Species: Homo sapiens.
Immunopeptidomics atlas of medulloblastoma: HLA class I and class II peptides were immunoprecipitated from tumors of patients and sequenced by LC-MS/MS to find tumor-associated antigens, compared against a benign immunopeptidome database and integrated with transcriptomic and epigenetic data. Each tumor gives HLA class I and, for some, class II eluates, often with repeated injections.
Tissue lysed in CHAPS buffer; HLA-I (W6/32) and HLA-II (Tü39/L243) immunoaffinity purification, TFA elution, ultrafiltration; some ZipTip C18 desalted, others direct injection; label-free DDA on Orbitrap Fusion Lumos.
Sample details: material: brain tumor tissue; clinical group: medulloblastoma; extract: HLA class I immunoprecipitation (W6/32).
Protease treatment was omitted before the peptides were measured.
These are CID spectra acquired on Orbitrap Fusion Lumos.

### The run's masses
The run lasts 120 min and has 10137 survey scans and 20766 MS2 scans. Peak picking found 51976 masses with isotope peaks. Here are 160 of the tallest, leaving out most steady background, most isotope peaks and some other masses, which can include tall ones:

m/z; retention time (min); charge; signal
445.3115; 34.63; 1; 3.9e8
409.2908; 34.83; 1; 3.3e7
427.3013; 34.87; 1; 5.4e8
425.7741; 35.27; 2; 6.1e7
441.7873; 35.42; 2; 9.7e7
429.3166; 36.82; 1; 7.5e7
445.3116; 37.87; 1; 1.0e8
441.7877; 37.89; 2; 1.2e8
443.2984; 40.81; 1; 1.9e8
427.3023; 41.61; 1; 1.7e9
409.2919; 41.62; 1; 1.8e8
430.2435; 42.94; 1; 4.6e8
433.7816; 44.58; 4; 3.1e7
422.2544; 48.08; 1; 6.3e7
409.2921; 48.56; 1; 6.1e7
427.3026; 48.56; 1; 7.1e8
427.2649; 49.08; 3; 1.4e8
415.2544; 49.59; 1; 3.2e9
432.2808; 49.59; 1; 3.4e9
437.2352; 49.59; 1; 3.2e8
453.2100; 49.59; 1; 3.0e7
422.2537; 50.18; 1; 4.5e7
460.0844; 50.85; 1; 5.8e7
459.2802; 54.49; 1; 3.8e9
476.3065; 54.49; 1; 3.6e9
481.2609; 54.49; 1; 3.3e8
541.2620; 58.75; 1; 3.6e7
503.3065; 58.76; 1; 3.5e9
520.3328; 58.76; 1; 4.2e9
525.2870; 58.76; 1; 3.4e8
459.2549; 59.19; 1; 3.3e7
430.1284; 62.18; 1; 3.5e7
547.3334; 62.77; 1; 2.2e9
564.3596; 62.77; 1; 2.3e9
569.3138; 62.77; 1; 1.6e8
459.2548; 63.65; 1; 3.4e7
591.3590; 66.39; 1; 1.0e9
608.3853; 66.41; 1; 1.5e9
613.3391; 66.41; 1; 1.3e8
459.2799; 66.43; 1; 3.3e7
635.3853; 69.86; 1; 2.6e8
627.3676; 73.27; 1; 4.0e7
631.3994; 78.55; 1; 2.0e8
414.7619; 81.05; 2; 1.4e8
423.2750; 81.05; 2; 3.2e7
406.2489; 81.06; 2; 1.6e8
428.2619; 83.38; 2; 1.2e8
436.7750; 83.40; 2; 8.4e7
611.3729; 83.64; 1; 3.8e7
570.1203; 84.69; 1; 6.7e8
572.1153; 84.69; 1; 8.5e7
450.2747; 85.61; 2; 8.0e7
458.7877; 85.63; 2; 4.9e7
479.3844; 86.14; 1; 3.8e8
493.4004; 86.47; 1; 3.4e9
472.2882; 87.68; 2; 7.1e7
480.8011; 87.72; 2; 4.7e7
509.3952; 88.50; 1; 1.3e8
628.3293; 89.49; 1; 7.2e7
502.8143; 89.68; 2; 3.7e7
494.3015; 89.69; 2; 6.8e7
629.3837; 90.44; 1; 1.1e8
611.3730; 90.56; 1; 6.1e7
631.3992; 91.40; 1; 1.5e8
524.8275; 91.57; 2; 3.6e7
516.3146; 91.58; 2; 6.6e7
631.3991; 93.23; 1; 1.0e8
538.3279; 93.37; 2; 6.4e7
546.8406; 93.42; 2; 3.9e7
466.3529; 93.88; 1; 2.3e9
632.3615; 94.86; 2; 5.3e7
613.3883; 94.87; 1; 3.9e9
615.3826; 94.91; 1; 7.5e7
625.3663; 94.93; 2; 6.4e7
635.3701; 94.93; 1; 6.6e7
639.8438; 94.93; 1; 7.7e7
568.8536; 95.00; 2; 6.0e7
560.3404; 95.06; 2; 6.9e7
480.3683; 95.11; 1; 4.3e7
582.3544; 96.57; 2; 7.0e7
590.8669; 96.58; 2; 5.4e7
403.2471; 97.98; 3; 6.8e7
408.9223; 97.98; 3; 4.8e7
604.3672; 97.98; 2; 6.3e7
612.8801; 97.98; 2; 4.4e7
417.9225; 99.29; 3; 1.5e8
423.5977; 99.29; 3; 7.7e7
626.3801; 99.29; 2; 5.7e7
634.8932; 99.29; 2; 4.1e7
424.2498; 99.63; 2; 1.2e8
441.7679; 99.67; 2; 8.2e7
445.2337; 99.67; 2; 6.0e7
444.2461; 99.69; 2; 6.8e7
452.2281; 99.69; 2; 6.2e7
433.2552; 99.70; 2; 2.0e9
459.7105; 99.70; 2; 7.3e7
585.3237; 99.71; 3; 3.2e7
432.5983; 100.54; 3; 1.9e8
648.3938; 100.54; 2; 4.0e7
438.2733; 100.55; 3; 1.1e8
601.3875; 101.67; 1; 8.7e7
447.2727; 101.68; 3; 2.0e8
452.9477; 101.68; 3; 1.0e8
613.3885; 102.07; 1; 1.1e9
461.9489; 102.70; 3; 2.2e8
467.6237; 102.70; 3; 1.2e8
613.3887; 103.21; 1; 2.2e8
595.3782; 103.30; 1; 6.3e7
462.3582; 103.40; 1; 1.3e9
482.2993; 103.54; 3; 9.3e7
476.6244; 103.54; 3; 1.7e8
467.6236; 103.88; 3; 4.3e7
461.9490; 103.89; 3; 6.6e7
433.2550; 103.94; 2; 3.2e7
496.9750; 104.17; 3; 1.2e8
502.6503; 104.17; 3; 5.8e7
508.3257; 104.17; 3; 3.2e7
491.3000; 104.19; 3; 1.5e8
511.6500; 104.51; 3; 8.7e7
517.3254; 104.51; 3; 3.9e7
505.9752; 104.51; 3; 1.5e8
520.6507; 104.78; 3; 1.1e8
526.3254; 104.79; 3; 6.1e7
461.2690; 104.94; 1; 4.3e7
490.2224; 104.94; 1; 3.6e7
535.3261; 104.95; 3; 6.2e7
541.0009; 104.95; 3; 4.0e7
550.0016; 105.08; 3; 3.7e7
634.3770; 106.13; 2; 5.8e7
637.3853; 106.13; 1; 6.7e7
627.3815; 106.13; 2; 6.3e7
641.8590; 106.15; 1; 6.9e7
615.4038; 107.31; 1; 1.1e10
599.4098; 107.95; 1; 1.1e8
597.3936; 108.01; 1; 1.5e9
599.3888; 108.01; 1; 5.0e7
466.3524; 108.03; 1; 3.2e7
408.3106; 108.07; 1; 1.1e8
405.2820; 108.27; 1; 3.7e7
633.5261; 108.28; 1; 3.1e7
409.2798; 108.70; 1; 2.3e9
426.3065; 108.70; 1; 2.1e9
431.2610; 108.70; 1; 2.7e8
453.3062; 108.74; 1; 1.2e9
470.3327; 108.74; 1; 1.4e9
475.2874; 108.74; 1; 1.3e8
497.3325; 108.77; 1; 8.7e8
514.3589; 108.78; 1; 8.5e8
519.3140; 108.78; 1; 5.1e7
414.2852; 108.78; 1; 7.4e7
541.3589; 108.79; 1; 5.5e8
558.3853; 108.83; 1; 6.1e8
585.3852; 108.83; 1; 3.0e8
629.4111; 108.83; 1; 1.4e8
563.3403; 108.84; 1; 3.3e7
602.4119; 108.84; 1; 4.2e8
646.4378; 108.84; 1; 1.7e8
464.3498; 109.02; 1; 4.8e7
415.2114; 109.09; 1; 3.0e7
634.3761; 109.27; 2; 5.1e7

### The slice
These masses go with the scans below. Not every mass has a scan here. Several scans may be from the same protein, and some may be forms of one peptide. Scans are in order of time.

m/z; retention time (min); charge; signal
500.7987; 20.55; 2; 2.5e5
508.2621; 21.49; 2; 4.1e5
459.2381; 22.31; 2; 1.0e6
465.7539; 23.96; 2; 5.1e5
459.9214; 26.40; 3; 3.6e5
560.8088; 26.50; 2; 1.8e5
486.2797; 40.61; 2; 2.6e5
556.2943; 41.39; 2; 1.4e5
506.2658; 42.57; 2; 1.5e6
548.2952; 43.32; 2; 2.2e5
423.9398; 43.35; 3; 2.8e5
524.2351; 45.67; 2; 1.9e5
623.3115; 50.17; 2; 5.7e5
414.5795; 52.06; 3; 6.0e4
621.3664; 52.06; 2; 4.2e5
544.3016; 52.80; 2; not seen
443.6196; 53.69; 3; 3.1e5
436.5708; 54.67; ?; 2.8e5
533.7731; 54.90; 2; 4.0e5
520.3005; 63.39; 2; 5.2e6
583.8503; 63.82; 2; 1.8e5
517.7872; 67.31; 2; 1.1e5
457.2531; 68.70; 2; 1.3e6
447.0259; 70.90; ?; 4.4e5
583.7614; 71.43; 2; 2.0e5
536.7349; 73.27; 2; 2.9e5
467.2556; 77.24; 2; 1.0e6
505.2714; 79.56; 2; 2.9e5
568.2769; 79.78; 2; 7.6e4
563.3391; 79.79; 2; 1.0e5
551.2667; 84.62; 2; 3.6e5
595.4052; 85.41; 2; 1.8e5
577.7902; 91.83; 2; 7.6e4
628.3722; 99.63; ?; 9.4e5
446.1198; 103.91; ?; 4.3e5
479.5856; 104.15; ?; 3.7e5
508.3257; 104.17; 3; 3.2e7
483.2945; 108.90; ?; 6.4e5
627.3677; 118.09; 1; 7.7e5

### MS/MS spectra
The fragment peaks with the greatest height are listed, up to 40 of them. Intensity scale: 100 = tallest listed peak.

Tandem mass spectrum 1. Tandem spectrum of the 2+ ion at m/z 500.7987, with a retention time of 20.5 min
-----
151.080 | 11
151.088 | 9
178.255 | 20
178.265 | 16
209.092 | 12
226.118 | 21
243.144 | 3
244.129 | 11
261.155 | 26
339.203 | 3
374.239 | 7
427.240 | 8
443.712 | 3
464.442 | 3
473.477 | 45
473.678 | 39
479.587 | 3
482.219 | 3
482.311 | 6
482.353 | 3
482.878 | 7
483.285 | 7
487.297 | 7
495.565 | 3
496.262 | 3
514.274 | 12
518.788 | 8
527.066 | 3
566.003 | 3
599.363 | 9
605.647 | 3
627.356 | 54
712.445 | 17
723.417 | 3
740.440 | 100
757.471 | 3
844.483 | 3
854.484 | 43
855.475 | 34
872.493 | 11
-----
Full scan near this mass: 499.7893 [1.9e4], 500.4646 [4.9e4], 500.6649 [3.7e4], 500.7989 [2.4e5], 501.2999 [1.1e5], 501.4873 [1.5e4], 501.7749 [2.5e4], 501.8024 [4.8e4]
Best candidate: RAAQSLLNK
Chance of being right: 99%
Fragment annotation: 243.144 is y2-H2O; 244.129 is y2-NH3; 261.155 is y2; 374.239 is y3; 427.240 is b4; 496.262 is b5-H2O; 514.274 is b5; 599.363 is a6; 627.356 is b6; 712.445 is a7; 723.417 is b7-NH3; 740.440 is b7; 844.483 is y8; 854.484 is b8

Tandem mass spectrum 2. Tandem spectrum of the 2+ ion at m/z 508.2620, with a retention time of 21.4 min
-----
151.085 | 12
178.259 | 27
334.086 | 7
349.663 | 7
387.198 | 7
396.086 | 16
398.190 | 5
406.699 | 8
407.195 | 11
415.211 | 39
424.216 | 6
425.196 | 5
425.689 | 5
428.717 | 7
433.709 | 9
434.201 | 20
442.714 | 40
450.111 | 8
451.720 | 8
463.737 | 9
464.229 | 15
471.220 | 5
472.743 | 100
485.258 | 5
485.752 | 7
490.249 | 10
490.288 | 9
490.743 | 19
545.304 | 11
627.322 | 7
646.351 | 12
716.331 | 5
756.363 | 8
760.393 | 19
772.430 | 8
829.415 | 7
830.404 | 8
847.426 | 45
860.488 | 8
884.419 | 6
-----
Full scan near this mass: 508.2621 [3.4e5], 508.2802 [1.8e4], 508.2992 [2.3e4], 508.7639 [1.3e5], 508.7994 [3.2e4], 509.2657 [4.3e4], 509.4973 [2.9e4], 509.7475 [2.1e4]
Best candidate: PASNTERLQ
Chance of being right: 95%
Fragment annotation: 151.085 is b2-H2O; 387.198 is int TER; 415.211 is y7-H2O 2+; 424.216 is y7 2+; 471.220 is b5; 545.304 is y4; 646.351 is y5; 756.363 is b7; 760.393 is y6; 829.415 is y7-H2O; 830.404 is y7-NH3; 847.426 is y7

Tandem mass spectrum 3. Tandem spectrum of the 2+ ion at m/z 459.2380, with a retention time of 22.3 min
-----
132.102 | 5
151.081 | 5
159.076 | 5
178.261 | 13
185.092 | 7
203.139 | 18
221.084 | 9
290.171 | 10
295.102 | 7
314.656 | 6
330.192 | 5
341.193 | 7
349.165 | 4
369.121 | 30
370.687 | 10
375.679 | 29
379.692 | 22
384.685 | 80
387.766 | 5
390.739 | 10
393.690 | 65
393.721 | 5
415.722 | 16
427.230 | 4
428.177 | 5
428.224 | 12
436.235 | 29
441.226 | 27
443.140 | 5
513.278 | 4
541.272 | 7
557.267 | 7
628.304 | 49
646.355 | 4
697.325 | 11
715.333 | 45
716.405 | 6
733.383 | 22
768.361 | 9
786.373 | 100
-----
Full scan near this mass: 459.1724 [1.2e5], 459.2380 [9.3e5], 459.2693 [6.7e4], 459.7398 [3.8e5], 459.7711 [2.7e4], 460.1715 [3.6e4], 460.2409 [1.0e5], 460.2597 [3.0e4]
Best candidate: SPSREASAL
Chance of being right: 99%
Fragment annotation: 132.102 is y1; 159.076 is int AS; 185.092 is b2; 203.139 is y2; 290.171 is y3; 314.656 is b6 2+; 341.193 is int PSR; 349.165 is b7-H2O 2+; 384.685 is b8-H2O 2+; 393.690 is b8 2+; 415.722 is y8 2+; 428.224 is b4; 541.272 is int PSREA; 557.267 is b5; 628.304 is b6; 646.355 is y6; 697.325 is b7-H2O; 715.333 is b7; 733.383 is y7; 768.361 is b8-H2O; 786.373 is b8

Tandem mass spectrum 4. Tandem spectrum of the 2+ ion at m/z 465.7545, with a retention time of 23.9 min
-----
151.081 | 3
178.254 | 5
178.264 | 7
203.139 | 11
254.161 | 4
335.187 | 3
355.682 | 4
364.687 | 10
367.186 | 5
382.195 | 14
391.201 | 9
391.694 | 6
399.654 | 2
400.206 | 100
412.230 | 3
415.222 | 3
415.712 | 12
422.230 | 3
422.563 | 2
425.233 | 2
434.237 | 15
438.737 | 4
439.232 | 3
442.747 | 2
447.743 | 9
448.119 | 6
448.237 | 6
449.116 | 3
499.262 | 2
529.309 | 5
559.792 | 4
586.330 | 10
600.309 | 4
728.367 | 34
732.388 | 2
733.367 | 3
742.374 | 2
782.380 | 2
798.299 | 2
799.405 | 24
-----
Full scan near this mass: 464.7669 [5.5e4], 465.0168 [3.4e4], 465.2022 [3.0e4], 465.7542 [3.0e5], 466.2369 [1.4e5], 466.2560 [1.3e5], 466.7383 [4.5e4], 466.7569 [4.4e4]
Best candidate: RPSASTQAL
Chance of being right: 99%
Fragment annotation: 203.139 is y2; 254.161 is b2; 355.682 is b7-H2O 2+; 364.687 is b7 2+; 391.201 is b8-H2O 2+; 391.694 is b8-NH3 2+; 400.206 is b8 2+; 412.230 is b4; 415.222 is y4-NH3; 499.262 is b5; 600.309 is b6; 728.367 is b7; 782.380 is b8-NH3; 799.405 is b8

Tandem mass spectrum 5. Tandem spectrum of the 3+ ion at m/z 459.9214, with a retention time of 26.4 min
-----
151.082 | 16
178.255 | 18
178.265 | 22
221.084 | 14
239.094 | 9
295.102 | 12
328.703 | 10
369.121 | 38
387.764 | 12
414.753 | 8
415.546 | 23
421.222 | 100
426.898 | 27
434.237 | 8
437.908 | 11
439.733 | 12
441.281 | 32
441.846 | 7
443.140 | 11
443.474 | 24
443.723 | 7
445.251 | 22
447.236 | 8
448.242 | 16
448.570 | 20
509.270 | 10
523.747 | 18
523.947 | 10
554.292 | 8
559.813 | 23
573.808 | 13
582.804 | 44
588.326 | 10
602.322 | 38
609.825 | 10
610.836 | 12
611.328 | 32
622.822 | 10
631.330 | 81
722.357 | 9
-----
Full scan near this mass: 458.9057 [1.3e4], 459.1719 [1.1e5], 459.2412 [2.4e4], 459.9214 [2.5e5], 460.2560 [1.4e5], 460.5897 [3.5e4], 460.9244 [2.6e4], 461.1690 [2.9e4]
Best candidate: VPFRRYNGGVGR
Chance of being right: 90%
Fragment annotation: 328.703 is b5 2+; 426.898 is y11 3+; 439.733 is y8 2+; 445.251 is y5; 509.270 is y9-NH3 2+; 573.808 is b10 2+; 582.804 is y10-NH3 2+; 602.322 is b11 2+; 631.330 is y11-NH3 2+; 722.357 is y7

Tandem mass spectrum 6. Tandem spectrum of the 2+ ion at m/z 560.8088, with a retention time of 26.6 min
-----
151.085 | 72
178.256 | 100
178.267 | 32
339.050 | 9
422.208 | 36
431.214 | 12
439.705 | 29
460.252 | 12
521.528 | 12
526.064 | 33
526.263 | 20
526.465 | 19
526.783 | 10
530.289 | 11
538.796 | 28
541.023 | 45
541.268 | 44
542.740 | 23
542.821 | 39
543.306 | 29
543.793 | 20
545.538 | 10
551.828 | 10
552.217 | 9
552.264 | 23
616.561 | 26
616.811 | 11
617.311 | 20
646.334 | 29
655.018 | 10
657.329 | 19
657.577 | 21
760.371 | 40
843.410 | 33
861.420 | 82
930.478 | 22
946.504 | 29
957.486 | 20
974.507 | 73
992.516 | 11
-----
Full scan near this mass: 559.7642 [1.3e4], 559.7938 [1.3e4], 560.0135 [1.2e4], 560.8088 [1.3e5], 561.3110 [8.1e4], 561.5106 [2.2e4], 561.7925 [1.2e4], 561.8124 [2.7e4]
Best candidate: unknown

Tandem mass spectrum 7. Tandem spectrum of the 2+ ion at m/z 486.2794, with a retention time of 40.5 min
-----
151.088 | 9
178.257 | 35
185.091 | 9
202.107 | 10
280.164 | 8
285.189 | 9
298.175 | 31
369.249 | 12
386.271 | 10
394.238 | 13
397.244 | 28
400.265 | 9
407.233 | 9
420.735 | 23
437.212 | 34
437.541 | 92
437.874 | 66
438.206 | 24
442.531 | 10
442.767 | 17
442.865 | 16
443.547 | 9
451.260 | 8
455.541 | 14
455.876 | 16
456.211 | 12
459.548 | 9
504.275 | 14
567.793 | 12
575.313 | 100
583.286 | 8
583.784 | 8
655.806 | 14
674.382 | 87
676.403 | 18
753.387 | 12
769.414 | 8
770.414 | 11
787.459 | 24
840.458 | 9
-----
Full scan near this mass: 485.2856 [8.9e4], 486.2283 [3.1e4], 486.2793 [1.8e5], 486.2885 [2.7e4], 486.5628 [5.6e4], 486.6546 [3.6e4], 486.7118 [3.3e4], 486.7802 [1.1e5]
Best candidate: SPIVARTDL
Chance of being right: 99%
Fragment annotation: 185.091 is b2; 280.164 is b3-H2O; 298.175 is b3; 369.249 is a4; 394.238 is y7 2+; 397.244 is b4; 420.735 is b8 2+; 442.767 is y8 2+; 504.275 is y4; 575.313 is y5; 674.382 is y6; 787.459 is y7; 840.458 is b8

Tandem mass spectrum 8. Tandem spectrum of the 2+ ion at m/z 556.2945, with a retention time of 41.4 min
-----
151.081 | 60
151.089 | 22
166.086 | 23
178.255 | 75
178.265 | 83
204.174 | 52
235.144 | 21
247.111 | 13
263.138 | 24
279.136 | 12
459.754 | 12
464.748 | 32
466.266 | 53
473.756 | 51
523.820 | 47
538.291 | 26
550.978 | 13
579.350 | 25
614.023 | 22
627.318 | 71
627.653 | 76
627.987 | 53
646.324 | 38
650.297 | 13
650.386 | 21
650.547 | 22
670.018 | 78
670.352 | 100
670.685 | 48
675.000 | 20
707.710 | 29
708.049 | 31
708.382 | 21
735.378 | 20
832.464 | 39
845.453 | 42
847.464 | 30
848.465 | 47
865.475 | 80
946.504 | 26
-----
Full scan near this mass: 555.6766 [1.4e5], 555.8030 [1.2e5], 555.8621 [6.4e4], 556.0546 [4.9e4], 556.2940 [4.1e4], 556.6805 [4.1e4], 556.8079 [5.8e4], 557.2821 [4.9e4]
Best candidate: VM[+15.9949]SQALKATF
Chance of being right: 99%
Fragment annotation: 166.086 is y1; 247.111 is b2; 464.748 is b9-H2O 2+; 466.266 is y4; 473.756 is b9 2+; 579.350 is y5; 646.324 is b6; 650.386 is y6; 845.453 is b8; 847.464 is y8-H2O; 865.475 is y8; 946.504 is b9

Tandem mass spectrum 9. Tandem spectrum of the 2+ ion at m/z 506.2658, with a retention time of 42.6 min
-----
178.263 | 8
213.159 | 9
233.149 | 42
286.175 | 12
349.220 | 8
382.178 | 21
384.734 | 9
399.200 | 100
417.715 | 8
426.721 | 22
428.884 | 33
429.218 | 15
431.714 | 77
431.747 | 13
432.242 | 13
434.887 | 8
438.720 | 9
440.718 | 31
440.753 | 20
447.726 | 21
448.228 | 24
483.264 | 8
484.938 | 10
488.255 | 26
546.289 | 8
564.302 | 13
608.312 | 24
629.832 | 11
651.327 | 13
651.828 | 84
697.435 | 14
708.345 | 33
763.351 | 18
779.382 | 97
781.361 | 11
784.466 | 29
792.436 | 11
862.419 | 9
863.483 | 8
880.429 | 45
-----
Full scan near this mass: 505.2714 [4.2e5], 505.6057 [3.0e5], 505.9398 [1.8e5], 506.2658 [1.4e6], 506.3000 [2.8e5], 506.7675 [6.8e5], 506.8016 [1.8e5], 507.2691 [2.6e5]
Best candidate: VPHNPYATL
Chance of being right: 99%
Fragment annotation: 233.149 is y2; 286.175 is y3-H2O; 399.200 is y7-H2O 2+; 431.714 is b8-H2O 2+; 440.718 is b8 2+; 447.726 is y8-H2O 2+; 448.228 is b4; 546.289 is y5-H2O; 564.302 is y5; 708.345 is b6; 779.382 is b7; 862.419 is b8-H2O; 880.429 is b8

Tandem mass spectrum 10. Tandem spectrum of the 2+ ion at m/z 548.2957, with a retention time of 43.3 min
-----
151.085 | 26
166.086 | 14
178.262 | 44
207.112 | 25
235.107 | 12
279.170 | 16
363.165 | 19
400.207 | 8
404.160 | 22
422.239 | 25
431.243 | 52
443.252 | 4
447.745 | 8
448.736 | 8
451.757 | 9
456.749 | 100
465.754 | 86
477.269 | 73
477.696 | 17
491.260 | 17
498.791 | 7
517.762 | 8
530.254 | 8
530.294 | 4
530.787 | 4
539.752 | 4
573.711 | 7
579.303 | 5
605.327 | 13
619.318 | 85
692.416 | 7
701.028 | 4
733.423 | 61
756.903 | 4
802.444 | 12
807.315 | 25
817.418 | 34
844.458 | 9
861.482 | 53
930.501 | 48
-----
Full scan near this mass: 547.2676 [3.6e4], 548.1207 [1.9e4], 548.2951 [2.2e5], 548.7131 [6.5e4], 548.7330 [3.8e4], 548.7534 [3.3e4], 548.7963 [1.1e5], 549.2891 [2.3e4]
Best candidate: AYQKQPTIF
Chance of being right: 99%
Fragment annotation: 166.086 is y1; 207.112 is a2; 235.107 is b2; 279.170 is y2; 363.165 is b3; 400.207 is b7-H2O 2+; 422.239 is y7-H2O 2+; 431.243 is y7 2+; 456.749 is b8-H2O 2+; 465.754 is b8 2+; 477.269 is y4; 491.260 is b4; 605.327 is y5; 619.318 is b5; 733.423 is y6; 817.418 is b7; 844.458 is y7-NH3; 861.482 is y7; 930.501 is b8

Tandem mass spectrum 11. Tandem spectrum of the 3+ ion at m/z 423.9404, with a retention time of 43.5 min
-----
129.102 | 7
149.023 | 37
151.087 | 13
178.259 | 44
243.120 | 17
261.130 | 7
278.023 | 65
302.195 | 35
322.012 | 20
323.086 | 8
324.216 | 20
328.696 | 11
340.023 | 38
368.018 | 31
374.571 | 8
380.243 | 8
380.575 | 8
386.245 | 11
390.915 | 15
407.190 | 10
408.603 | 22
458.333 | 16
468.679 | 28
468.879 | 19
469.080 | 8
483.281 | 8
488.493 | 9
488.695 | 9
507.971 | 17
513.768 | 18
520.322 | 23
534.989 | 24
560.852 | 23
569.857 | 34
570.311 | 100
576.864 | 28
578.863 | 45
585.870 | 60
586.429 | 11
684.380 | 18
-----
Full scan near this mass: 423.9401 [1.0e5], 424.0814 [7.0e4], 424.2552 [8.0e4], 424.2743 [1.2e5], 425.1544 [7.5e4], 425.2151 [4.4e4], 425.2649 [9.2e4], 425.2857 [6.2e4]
Best candidate: VPRSPFKVKVL
Chance of being right: 99%
Fragment annotation: 390.915 is y10 3+; 458.333 is y4; 520.322 is b9 2+; 560.852 is b10-H2O 2+; 569.857 is b10 2+; 576.864 is y10-H2O 2+; 585.870 is y10 2+; 586.429 is y5; 684.380 is b6

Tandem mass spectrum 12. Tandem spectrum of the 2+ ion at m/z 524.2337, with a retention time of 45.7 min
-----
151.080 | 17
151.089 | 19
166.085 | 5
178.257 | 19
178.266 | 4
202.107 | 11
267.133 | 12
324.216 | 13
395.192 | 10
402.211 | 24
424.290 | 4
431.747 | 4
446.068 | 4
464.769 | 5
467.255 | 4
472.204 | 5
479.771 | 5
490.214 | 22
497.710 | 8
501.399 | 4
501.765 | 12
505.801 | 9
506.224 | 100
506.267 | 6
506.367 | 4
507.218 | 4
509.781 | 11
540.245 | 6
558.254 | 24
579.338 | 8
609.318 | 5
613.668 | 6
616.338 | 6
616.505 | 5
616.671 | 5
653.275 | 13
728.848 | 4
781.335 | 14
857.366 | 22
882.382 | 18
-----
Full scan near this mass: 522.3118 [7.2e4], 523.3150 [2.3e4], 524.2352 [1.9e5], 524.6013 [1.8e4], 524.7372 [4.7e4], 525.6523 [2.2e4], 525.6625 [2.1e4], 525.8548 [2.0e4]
Best candidate: TATSEYQTF
Chance of being right: 99%
Fragment annotation: 166.085 is y1; 267.133 is y2; 395.192 is y3; 472.204 is b5-H2O; 490.214 is b5; 540.245 is y4-H2O; 558.254 is y4; 653.275 is b6; 781.335 is b7; 857.366 is y7-H2O; 882.382 is b8

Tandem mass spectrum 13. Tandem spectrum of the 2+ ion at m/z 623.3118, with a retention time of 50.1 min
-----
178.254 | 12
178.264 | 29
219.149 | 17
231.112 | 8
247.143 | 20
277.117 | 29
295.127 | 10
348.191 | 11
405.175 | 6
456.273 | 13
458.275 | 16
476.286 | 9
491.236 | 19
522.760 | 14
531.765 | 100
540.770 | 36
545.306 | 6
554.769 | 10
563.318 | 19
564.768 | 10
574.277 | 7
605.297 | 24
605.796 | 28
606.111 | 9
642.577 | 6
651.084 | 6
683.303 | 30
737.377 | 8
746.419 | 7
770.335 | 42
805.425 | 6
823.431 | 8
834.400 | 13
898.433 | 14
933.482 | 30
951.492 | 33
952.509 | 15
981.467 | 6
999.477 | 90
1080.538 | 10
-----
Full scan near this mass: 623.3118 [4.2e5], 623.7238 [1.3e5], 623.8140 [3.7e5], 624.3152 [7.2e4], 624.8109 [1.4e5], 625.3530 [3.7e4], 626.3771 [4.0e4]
Best candidate: VFTKSPYQEF
Chance of being right: 99%
Fragment annotation: 219.149 is a2; 247.143 is b2; 277.117 is y2-H2O; 295.127 is y2; 348.191 is b3; 405.175 is y3-H2O; 458.275 is b4-H2O; 476.286 is b4; 491.236 is y8-H2O 2+; 531.765 is b9-H2O 2+; 540.770 is b9 2+; 545.306 is b5-H2O; 563.318 is b5; 564.768 is y9-H2O 2+; 683.303 is y5; 770.335 is y6; 805.425 is b7-H2O; 823.431 is b7; 898.433 is y7; 933.482 is b8-H2O; 951.492 is b8; 981.467 is y8-H2O; 999.477 is y8; 1080.538 is b9

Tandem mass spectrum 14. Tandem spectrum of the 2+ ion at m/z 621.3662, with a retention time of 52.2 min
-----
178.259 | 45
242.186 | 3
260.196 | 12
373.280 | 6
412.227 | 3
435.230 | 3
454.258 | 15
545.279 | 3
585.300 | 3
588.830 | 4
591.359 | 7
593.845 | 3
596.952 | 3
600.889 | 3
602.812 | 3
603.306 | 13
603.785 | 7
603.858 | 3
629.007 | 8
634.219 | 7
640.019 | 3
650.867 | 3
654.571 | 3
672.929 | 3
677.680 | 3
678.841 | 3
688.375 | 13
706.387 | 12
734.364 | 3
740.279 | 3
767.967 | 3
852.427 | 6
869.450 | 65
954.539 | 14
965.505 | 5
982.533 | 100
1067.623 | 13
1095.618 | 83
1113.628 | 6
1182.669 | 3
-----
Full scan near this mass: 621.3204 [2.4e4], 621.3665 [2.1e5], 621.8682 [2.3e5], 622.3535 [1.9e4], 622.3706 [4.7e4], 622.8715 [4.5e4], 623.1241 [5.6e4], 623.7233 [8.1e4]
Best candidate: RLYSVSYLLK
Chance of being right: 90%
Fragment annotation: 242.186 is y2-H2O; 260.196 is y2; 373.280 is y3; 435.230 is b7 2+; 688.375 is b6-H2O; 706.387 is b6; 852.427 is b7-NH3; 869.450 is b7; 954.539 is a8; 965.505 is b8-NH3; 982.533 is b8; 1067.623 is a9; 1095.618 is b9

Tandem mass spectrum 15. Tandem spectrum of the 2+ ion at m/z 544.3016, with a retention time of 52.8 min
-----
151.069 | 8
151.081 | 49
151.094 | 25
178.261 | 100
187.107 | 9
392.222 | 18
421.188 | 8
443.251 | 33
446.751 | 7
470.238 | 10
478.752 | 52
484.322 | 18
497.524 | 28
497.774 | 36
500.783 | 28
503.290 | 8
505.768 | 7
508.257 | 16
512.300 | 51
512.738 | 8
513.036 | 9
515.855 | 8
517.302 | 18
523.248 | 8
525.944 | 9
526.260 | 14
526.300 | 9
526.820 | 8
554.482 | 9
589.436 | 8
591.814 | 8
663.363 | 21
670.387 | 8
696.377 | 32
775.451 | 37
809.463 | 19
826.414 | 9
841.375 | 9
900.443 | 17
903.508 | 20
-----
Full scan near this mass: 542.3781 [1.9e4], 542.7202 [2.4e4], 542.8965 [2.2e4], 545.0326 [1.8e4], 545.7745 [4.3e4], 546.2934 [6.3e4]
Best candidate: SPQNLRLM[+15.9949]L
Chance of being right: 99%
Fragment annotation: 392.222 is y3; 470.238 is b8-NH3 2+; 478.752 is b8 2+; 484.322 is y4-CH4SO; 500.783 is y8 2+; 512.300 is parent-CH4SO 2+; 523.248 is b5-NH3; 696.377 is b6; 775.451 is y6; 809.463 is b7; 903.508 is y7

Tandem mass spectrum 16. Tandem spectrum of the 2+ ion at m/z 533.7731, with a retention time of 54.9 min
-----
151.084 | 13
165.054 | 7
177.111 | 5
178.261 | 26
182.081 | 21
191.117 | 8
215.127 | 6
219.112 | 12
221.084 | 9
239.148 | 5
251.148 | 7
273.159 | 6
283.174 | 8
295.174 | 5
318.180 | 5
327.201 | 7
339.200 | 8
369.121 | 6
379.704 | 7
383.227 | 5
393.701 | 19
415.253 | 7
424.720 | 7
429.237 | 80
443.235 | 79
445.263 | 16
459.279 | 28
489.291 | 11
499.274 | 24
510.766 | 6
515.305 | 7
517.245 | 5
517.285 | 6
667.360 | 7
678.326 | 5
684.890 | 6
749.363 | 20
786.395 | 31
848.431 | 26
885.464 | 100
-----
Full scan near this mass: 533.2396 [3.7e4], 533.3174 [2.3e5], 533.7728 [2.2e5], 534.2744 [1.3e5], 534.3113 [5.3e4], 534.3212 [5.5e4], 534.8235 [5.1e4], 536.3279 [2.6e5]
Best candidate: FAVAM[+15.9949]HLVY
Chance of being right: 99%
Fragment annotation: 182.081 is y1; 191.117 is a2; 219.112 is b2; 251.148 is int HL; 318.180 is b3; 393.701 is b7 2+; 424.720 is y7 2+; 443.235 is b8 2+; 678.326 is y5; 749.363 is y6; 786.395 is b7; 848.431 is y7; 885.464 is b8

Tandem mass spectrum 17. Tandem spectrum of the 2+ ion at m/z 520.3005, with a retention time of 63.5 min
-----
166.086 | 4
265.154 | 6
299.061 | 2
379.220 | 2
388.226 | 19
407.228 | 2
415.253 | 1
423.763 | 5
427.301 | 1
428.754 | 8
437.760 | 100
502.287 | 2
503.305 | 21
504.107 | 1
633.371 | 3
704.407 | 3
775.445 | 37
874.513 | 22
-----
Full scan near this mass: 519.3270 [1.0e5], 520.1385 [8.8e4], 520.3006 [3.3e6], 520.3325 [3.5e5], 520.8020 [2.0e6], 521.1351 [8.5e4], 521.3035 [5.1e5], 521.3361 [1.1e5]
Best candidate: RYLTVAAVF
Chance of being right: 99%
Fragment annotation: 166.086 is y1; 265.154 is y2; 379.220 is b7-H2O 2+; 388.226 is b7 2+; 407.228 is y4; 428.754 is b8-H2O 2+; 437.760 is b8 2+; 633.371 is b5; 704.407 is b6; 775.445 is b7; 874.513 is b8

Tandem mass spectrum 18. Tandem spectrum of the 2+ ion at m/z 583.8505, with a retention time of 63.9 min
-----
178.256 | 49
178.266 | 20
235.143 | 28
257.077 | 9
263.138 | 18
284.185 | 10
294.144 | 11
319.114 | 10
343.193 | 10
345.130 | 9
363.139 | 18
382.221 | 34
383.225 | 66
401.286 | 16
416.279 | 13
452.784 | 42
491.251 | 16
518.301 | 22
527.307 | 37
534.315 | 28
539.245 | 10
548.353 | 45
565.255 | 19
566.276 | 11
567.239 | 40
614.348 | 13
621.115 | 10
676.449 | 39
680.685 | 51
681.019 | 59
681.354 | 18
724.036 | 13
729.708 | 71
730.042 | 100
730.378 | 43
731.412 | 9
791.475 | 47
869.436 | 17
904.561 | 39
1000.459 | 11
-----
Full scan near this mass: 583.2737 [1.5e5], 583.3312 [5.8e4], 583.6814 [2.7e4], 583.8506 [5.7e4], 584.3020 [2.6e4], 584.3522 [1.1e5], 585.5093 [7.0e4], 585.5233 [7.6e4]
Best candidate: VYLDKFIRL
Chance of being right: 99%
Fragment annotation: 235.143 is a2; 263.138 is b2; 401.286 is y3; 452.784 is y7 2+; 491.251 is b4; 518.301 is b8 2+; 534.315 is y8 2+; 548.353 is y4; 676.449 is y5; 791.475 is y6; 904.561 is y7

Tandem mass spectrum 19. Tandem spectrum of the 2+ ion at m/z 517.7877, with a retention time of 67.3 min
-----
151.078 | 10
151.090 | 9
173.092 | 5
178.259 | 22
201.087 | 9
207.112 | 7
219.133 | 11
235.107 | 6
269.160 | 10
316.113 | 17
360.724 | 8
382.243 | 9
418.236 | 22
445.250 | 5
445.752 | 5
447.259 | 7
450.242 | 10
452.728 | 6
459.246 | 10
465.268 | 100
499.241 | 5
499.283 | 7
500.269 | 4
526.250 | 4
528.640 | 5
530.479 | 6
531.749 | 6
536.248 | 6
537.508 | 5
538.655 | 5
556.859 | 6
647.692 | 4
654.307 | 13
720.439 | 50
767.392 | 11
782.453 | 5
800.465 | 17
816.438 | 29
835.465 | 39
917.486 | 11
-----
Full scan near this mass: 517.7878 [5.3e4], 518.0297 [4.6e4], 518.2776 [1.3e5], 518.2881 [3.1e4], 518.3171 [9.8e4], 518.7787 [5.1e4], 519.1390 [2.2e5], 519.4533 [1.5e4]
Best candidate: YAFAHILTV
Chance of being right: 90%
Fragment annotation: 207.112 is a2; 219.133 is y2; 235.107 is b2; 450.242 is b8-H2O 2+; 459.246 is b8 2+; 782.453 is y7-H2O; 800.465 is y7; 816.438 is b7; 917.486 is b8

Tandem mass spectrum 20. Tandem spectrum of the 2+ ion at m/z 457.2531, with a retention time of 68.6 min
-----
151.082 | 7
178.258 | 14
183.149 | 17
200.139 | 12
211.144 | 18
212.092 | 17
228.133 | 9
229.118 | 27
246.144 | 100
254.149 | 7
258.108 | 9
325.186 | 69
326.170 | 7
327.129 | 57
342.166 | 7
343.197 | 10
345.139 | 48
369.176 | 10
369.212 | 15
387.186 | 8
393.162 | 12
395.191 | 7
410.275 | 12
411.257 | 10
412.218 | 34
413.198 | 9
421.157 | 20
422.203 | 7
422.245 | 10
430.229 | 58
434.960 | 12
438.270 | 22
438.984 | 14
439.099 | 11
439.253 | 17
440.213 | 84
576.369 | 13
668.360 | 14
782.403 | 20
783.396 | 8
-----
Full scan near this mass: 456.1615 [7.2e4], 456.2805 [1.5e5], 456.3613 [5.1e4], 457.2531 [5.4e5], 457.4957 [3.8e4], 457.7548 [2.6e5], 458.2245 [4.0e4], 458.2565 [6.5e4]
Best candidate: SAADIPINI
Chance of being right: 50%
Also possible: EQSIIPNL (35%)
Fragment annotation for the first candidate: 183.149 is int IP-CO; 211.144 is int IP; 228.133 is y2-H2O; 229.118 is y2-NH3; 246.144 is y2; 258.108 is int AAD; 325.186 is int PIN; 326.170 is int DIP; 327.129 is b4-H2O; 345.139 is b4; 438.270 is y4-H2O; 439.253 is y4-NH3; 440.213 is b5-H2O; 668.360 is b7; 782.403 is b8

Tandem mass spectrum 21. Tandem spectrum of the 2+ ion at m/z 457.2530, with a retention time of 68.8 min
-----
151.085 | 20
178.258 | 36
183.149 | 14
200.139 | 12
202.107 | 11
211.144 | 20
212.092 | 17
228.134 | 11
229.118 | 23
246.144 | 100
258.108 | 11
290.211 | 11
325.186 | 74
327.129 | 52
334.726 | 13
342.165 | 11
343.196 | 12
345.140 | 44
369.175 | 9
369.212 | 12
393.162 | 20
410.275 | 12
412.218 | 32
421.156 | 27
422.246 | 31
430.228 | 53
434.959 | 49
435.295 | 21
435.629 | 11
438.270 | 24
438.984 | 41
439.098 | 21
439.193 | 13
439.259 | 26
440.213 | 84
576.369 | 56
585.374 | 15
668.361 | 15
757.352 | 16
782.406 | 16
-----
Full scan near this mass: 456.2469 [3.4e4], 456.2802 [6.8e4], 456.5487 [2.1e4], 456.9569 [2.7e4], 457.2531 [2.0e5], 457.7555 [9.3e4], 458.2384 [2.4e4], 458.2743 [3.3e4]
Best candidate: SAADIPINI
Chance of being right: 85%
Fragment annotation: 228.134 is y2-H2O; 229.118 is y2-NH3; 246.144 is y2; 258.108 is int AAD; 325.186 is int PIN; 327.129 is b4-H2O; 345.140 is b4; 438.270 is y4-H2O; 439.259 is y4-NH3; 440.213 is b5-H2O; 668.361 is b7; 782.406 is b8

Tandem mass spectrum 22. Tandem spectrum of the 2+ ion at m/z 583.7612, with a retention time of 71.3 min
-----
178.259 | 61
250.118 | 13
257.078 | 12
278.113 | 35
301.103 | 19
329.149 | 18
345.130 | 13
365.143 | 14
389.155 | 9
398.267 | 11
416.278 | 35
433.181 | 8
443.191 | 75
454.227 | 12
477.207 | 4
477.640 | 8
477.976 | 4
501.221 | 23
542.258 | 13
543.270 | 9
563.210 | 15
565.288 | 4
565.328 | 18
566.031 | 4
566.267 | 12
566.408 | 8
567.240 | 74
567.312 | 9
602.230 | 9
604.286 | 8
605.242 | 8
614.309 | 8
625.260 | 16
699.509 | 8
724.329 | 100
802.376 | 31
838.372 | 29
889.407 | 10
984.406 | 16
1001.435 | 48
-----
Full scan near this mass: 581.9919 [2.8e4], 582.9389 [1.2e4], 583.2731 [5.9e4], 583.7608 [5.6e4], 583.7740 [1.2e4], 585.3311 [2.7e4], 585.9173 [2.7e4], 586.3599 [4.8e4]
Best candidate: NYSPYVNYF
Chance of being right: 99%
Fragment annotation: 250.118 is a2; 278.113 is b2; 329.149 is y2; 365.143 is b3; 443.191 is y3; 542.258 is y4; 625.260 is b5; 724.329 is b6; 802.376 is y6; 838.372 is b7; 889.407 is y7; 984.406 is b8-NH3; 1001.435 is b8

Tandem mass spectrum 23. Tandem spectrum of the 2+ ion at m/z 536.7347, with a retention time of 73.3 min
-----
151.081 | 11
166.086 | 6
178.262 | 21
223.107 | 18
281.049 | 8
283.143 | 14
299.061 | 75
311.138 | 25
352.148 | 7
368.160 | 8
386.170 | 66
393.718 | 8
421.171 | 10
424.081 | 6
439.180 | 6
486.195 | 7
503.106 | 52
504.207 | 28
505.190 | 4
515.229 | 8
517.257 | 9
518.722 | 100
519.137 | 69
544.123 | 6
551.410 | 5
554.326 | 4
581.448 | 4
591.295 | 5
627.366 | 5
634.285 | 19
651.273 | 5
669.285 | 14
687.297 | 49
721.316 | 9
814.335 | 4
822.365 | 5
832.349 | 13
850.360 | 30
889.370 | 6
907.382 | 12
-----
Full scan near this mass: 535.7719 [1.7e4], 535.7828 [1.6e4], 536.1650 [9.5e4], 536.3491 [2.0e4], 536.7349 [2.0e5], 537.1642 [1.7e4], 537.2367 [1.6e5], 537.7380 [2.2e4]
Best candidate: SYTSTFYGF
Chance of being right: 99%
Fragment annotation: 166.086 is y1; 223.107 is y2; 352.148 is b3; 368.160 is y3-H2O; 386.170 is y3; 421.171 is b4-H2O; 439.180 is b4; 515.229 is y4-H2O; 634.285 is y5; 669.285 is b6-H2O; 687.297 is b6; 721.316 is y6; 822.365 is y7; 832.349 is b7-H2O; 850.360 is b7; 889.370 is b8-H2O; 907.382 is b8

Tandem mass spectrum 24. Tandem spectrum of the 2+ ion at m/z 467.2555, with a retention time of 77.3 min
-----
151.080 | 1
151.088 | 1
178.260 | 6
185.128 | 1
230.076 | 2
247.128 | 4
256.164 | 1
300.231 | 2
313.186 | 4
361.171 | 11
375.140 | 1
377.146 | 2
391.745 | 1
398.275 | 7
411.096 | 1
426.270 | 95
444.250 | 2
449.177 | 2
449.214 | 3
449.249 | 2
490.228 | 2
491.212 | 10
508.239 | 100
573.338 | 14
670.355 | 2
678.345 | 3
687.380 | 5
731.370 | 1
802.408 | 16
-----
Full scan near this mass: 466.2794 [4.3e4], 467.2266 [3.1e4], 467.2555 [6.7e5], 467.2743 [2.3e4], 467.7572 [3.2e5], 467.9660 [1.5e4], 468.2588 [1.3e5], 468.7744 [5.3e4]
Best candidate: IAAGIFNDL
Chance of being right: 99%
Fragment annotation: 185.128 is b2; 230.076 is int ND; 247.128 is y2; 256.164 is b3; 313.186 is b4; 361.171 is y3; 377.146 is int FND; 398.275 is a5; 426.270 is b5; 490.228 is y4-H2O; 491.212 is y4-NH3; 508.239 is y4; 573.338 is b6; 670.355 is b7-NH3; 678.345 is y6; 687.380 is b7; 731.370 is y7-H2O; 802.408 is b8

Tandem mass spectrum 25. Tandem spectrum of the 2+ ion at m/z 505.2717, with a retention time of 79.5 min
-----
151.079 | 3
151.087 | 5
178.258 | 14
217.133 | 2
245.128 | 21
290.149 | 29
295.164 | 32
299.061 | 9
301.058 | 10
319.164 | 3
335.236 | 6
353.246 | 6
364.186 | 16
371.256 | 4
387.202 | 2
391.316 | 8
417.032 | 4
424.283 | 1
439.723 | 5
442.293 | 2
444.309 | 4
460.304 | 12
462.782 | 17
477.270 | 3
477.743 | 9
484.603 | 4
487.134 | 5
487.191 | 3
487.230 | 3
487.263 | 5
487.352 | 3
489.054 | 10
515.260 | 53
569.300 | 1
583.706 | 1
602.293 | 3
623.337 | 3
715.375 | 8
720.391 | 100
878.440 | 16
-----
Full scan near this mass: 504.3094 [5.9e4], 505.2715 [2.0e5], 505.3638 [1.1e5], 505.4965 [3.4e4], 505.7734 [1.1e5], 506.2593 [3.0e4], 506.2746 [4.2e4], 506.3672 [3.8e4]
Best candidate: AAFPGASLYL
Chance of being right: 99%
Fragment annotation: 217.133 is int FP-CO; 245.128 is int FP; 290.149 is b3; 295.164 is y2; 364.186 is int SLY; 387.202 is b4; 477.270 is y4-H2O; 487.263 is a6; 515.260 is b6; 602.293 is b7; 623.337 is y6; 715.375 is b8; 720.391 is y7; 878.440 is b9

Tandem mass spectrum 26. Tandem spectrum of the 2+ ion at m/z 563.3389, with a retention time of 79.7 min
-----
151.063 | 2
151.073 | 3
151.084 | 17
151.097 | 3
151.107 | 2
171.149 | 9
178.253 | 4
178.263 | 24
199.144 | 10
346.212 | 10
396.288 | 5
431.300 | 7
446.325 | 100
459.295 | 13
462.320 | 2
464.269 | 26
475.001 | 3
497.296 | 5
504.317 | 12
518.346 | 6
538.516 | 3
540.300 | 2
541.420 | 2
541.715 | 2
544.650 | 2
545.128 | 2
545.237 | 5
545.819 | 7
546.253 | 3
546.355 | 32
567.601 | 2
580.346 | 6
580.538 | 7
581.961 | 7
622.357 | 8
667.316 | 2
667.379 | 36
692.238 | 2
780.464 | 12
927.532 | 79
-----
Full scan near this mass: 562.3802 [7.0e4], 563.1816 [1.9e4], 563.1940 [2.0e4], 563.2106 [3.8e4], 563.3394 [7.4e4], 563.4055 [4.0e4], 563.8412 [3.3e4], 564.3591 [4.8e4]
Best candidate: VVFLYPFLK
Chance of being right: 99%
Fragment annotation: 171.149 is a2; 199.144 is b2; 346.212 is b3; 431.300 is a4; 459.295 is b4; 464.269 is y7 2+; 504.317 is y4; 622.357 is b5; 667.379 is y5; 780.464 is y6; 927.532 is y7

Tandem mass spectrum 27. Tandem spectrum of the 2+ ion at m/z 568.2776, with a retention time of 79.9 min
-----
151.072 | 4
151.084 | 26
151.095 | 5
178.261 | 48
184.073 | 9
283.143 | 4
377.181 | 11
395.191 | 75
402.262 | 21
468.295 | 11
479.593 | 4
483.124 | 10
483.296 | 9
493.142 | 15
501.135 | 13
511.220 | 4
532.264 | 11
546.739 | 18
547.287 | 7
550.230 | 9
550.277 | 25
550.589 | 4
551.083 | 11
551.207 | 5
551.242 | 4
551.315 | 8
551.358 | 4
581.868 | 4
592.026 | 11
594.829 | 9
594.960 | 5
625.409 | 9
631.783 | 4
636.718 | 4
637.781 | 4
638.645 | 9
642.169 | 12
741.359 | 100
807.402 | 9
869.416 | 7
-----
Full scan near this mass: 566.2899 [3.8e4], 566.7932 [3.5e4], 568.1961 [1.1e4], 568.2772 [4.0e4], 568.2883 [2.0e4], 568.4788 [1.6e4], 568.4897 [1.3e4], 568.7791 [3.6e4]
Best candidate: not identified

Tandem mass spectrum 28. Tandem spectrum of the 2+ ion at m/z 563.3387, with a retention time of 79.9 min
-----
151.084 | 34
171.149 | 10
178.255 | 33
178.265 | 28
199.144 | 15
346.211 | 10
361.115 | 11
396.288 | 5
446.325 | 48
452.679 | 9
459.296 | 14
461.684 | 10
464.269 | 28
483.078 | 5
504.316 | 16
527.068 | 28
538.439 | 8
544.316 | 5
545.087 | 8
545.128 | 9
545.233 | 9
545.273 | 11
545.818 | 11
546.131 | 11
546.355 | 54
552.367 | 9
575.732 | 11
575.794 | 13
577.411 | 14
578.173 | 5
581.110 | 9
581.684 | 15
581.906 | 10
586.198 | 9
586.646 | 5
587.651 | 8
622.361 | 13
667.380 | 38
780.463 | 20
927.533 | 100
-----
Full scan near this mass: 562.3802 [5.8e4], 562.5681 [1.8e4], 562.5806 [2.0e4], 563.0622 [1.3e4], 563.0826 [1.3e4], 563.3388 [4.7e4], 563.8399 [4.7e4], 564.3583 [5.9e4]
The same precursor as scan 26 and at about the same time. Recurring here: that scan's b3, b4, b5, y4, y5, y6, y7 and y7 2+.
Best candidate: VVFLYPFLK
Chance of being right: 99%
Fragment annotation: 171.149 is a2; 199.144 is b2; 346.211 is b3; 459.296 is b4; 464.269 is y7 2+; 504.316 is y4; 622.361 is b5; 667.380 is y5; 780.463 is y6; 927.533 is y7

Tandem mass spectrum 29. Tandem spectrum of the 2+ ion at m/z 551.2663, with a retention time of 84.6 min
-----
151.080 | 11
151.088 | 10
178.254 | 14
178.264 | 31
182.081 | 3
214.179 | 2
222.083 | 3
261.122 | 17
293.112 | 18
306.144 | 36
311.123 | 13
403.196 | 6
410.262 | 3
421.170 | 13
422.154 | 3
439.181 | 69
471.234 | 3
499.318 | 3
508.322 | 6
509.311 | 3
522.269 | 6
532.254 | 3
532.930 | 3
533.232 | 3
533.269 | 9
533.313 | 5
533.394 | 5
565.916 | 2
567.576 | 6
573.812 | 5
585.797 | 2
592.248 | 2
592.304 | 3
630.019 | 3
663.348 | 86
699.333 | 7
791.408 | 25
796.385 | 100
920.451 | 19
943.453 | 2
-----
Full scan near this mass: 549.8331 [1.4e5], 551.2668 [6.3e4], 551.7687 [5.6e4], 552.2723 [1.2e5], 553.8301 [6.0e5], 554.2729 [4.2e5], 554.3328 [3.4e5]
Best candidate: SAFPFLQEY
Chance of being right: 99%
Fragment annotation: 182.081 is y1; 293.112 is y2-H2O; 306.144 is b3; 311.123 is y2; 403.196 is b4; 421.170 is y3-H2O; 422.154 is y3-NH3; 439.181 is y3; 532.254 is b5-H2O; 663.348 is b6; 699.333 is y5; 791.408 is b7; 796.385 is y6; 920.451 is b8; 943.453 is y7

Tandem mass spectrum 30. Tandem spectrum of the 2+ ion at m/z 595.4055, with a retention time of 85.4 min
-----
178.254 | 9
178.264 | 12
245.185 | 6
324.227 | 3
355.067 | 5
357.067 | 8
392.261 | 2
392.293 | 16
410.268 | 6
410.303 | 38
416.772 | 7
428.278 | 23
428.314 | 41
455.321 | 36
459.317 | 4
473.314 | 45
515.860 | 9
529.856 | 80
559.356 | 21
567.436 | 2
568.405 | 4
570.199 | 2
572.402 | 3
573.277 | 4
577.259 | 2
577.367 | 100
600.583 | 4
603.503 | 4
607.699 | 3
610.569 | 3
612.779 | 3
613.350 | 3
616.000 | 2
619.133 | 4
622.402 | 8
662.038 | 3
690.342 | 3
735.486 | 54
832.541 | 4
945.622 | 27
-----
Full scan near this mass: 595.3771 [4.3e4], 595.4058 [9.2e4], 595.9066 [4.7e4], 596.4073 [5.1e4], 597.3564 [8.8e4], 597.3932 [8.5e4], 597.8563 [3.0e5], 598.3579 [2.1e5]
Best candidate: IPRAALLPLLL
Chance of being right: 55%
Also possible: LRAPALLPLLL (45%)
Fragment annotation for the first candidate: 245.185 is y2; 324.227 is int LLP; 416.772 is b8 2+; 455.321 is y4; 473.314 is b9 2+; 529.856 is b10 2+; 568.405 is y5; 622.402 is b6; 735.486 is b7; 832.541 is b8; 945.622 is b9

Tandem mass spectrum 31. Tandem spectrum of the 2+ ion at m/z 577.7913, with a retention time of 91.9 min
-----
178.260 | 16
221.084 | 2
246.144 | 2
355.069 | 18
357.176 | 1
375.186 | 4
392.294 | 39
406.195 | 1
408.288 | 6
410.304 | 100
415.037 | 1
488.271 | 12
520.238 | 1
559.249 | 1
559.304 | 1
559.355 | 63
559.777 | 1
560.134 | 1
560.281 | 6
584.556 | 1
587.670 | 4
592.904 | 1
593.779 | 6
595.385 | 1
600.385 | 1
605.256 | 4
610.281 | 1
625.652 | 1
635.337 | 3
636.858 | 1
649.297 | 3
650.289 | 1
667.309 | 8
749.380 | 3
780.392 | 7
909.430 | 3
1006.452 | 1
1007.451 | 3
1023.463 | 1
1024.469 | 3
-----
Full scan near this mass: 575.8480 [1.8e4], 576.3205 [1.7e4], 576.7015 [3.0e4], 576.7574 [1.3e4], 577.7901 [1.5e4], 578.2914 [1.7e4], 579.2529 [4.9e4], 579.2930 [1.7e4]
Best candidate: EYINFLENL
Chance of being right: 99%
Fragment annotation: 246.144 is y2; 357.176 is y3-H2O; 375.186 is y3; 406.195 is b3; 488.271 is y4; 520.238 is b4; 635.337 is y5; 649.297 is b5-H2O; 667.309 is b5; 749.380 is y6; 780.392 is b6; 909.430 is b7; 1006.452 is b8-NH3

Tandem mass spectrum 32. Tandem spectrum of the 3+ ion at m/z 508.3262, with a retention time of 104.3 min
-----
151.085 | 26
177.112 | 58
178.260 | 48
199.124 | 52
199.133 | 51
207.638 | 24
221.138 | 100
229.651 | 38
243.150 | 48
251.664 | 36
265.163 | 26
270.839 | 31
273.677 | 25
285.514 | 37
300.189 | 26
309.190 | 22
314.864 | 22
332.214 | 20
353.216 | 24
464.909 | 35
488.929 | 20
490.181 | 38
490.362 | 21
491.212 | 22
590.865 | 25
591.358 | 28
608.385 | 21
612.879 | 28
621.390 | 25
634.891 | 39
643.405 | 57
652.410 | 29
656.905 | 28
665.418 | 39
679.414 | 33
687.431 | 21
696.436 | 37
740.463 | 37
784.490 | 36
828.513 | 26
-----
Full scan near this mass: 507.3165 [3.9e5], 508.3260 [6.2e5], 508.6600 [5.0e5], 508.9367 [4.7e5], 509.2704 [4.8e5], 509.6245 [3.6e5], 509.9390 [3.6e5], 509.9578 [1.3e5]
Best candidate: not identified

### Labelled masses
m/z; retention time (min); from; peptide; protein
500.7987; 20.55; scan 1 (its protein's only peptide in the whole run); RAAQSLLNK; DDX19A (or a close relative) (rests on one peptide)
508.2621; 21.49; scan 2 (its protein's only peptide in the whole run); PASNTERLQ; UNC13C (rests on one peptide)
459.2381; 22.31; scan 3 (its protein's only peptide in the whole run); SPSREASAL; MPL (rests on one peptide)
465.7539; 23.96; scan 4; RPSASTQAL; DDB1
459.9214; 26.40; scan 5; VPFRRYNGGVGR; RPL17
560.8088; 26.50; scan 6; no label; -
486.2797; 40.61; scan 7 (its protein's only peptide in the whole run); SPIVARTDL; WDR44 (rests on one peptide)
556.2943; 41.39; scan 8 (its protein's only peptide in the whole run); VM[+15.9949]SQALKATF; ETS2 (rests on one peptide)
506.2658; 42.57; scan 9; VPHNPYATL; FRMD4B
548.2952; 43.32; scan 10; AYQKQPTIF; RPS11
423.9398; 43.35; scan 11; VPRSPFKVKVL; FLNA
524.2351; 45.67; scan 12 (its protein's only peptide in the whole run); TATSEYQTF; F2 (rests on one peptide)
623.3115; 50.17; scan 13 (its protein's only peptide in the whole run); VFTKSPYQEF; RPS2 (rests on one peptide)
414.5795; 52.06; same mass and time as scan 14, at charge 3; RLYSVSYLLK; FLNA
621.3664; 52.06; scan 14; RLYSVSYLLK; FLNA
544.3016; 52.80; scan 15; SPQNLRLM[+15.9949]L; PKHD1L1
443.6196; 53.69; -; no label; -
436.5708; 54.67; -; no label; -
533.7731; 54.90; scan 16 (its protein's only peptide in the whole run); FAVAM[+15.9949]HLVY; EPS15L1 (rests on one peptide)
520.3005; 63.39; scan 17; RYLTVAAVF; TUBB4B (or a close relative)
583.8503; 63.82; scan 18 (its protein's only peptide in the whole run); VYLDKFIRL; GNL3L (rests on one peptide)
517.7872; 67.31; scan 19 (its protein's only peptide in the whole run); YAFAHILTV; TMEM127 (rests on one peptide)
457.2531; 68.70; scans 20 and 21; SAADIPINI; FLNA
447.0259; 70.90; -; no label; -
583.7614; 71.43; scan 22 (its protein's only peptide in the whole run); NYSPYVNYF; DPY19L4 (rests on one peptide)
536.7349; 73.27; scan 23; SYTSTFYGF; PKHD1L1
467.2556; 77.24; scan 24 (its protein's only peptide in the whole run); IAAGIFNDL; PSMB7 (rests on one peptide)
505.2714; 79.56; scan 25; AAFPGASLYL; DAZAP2
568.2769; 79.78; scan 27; no label; -
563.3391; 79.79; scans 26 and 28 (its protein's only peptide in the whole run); VVFLYPFLK; FAXDC2 (rests on one peptide)
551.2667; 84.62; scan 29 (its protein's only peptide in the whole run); SAFPFLQEY; GSTA4 (rests on one peptide)
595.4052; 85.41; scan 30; IPRAALLPLLL (uncertain); HTRA1, if the peptide is right
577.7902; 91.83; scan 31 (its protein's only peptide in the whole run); EYINFLENL; DDX60L (rests on one peptide)
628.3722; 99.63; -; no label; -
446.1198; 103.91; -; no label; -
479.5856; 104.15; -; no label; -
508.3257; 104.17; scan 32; probably an ethoxylated polymer, one of a series with steps of C2H4O; -
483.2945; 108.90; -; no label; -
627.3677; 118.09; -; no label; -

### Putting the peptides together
- Scans 11, 14 and 21: 3 peptides of Filamin-A (FLNA, P21333). These scans cover residues 1530-1540, 1967-1975 and 2612-2621 of its 2647 residues. Scan 20 may belong here too.
- Scans 15 and 23: 2 peptides of Fibrocystin-L (PKHD1L1, Q86WI1). These scans cover residues 2910-2918 and 3836-3844 of its 4243 residues.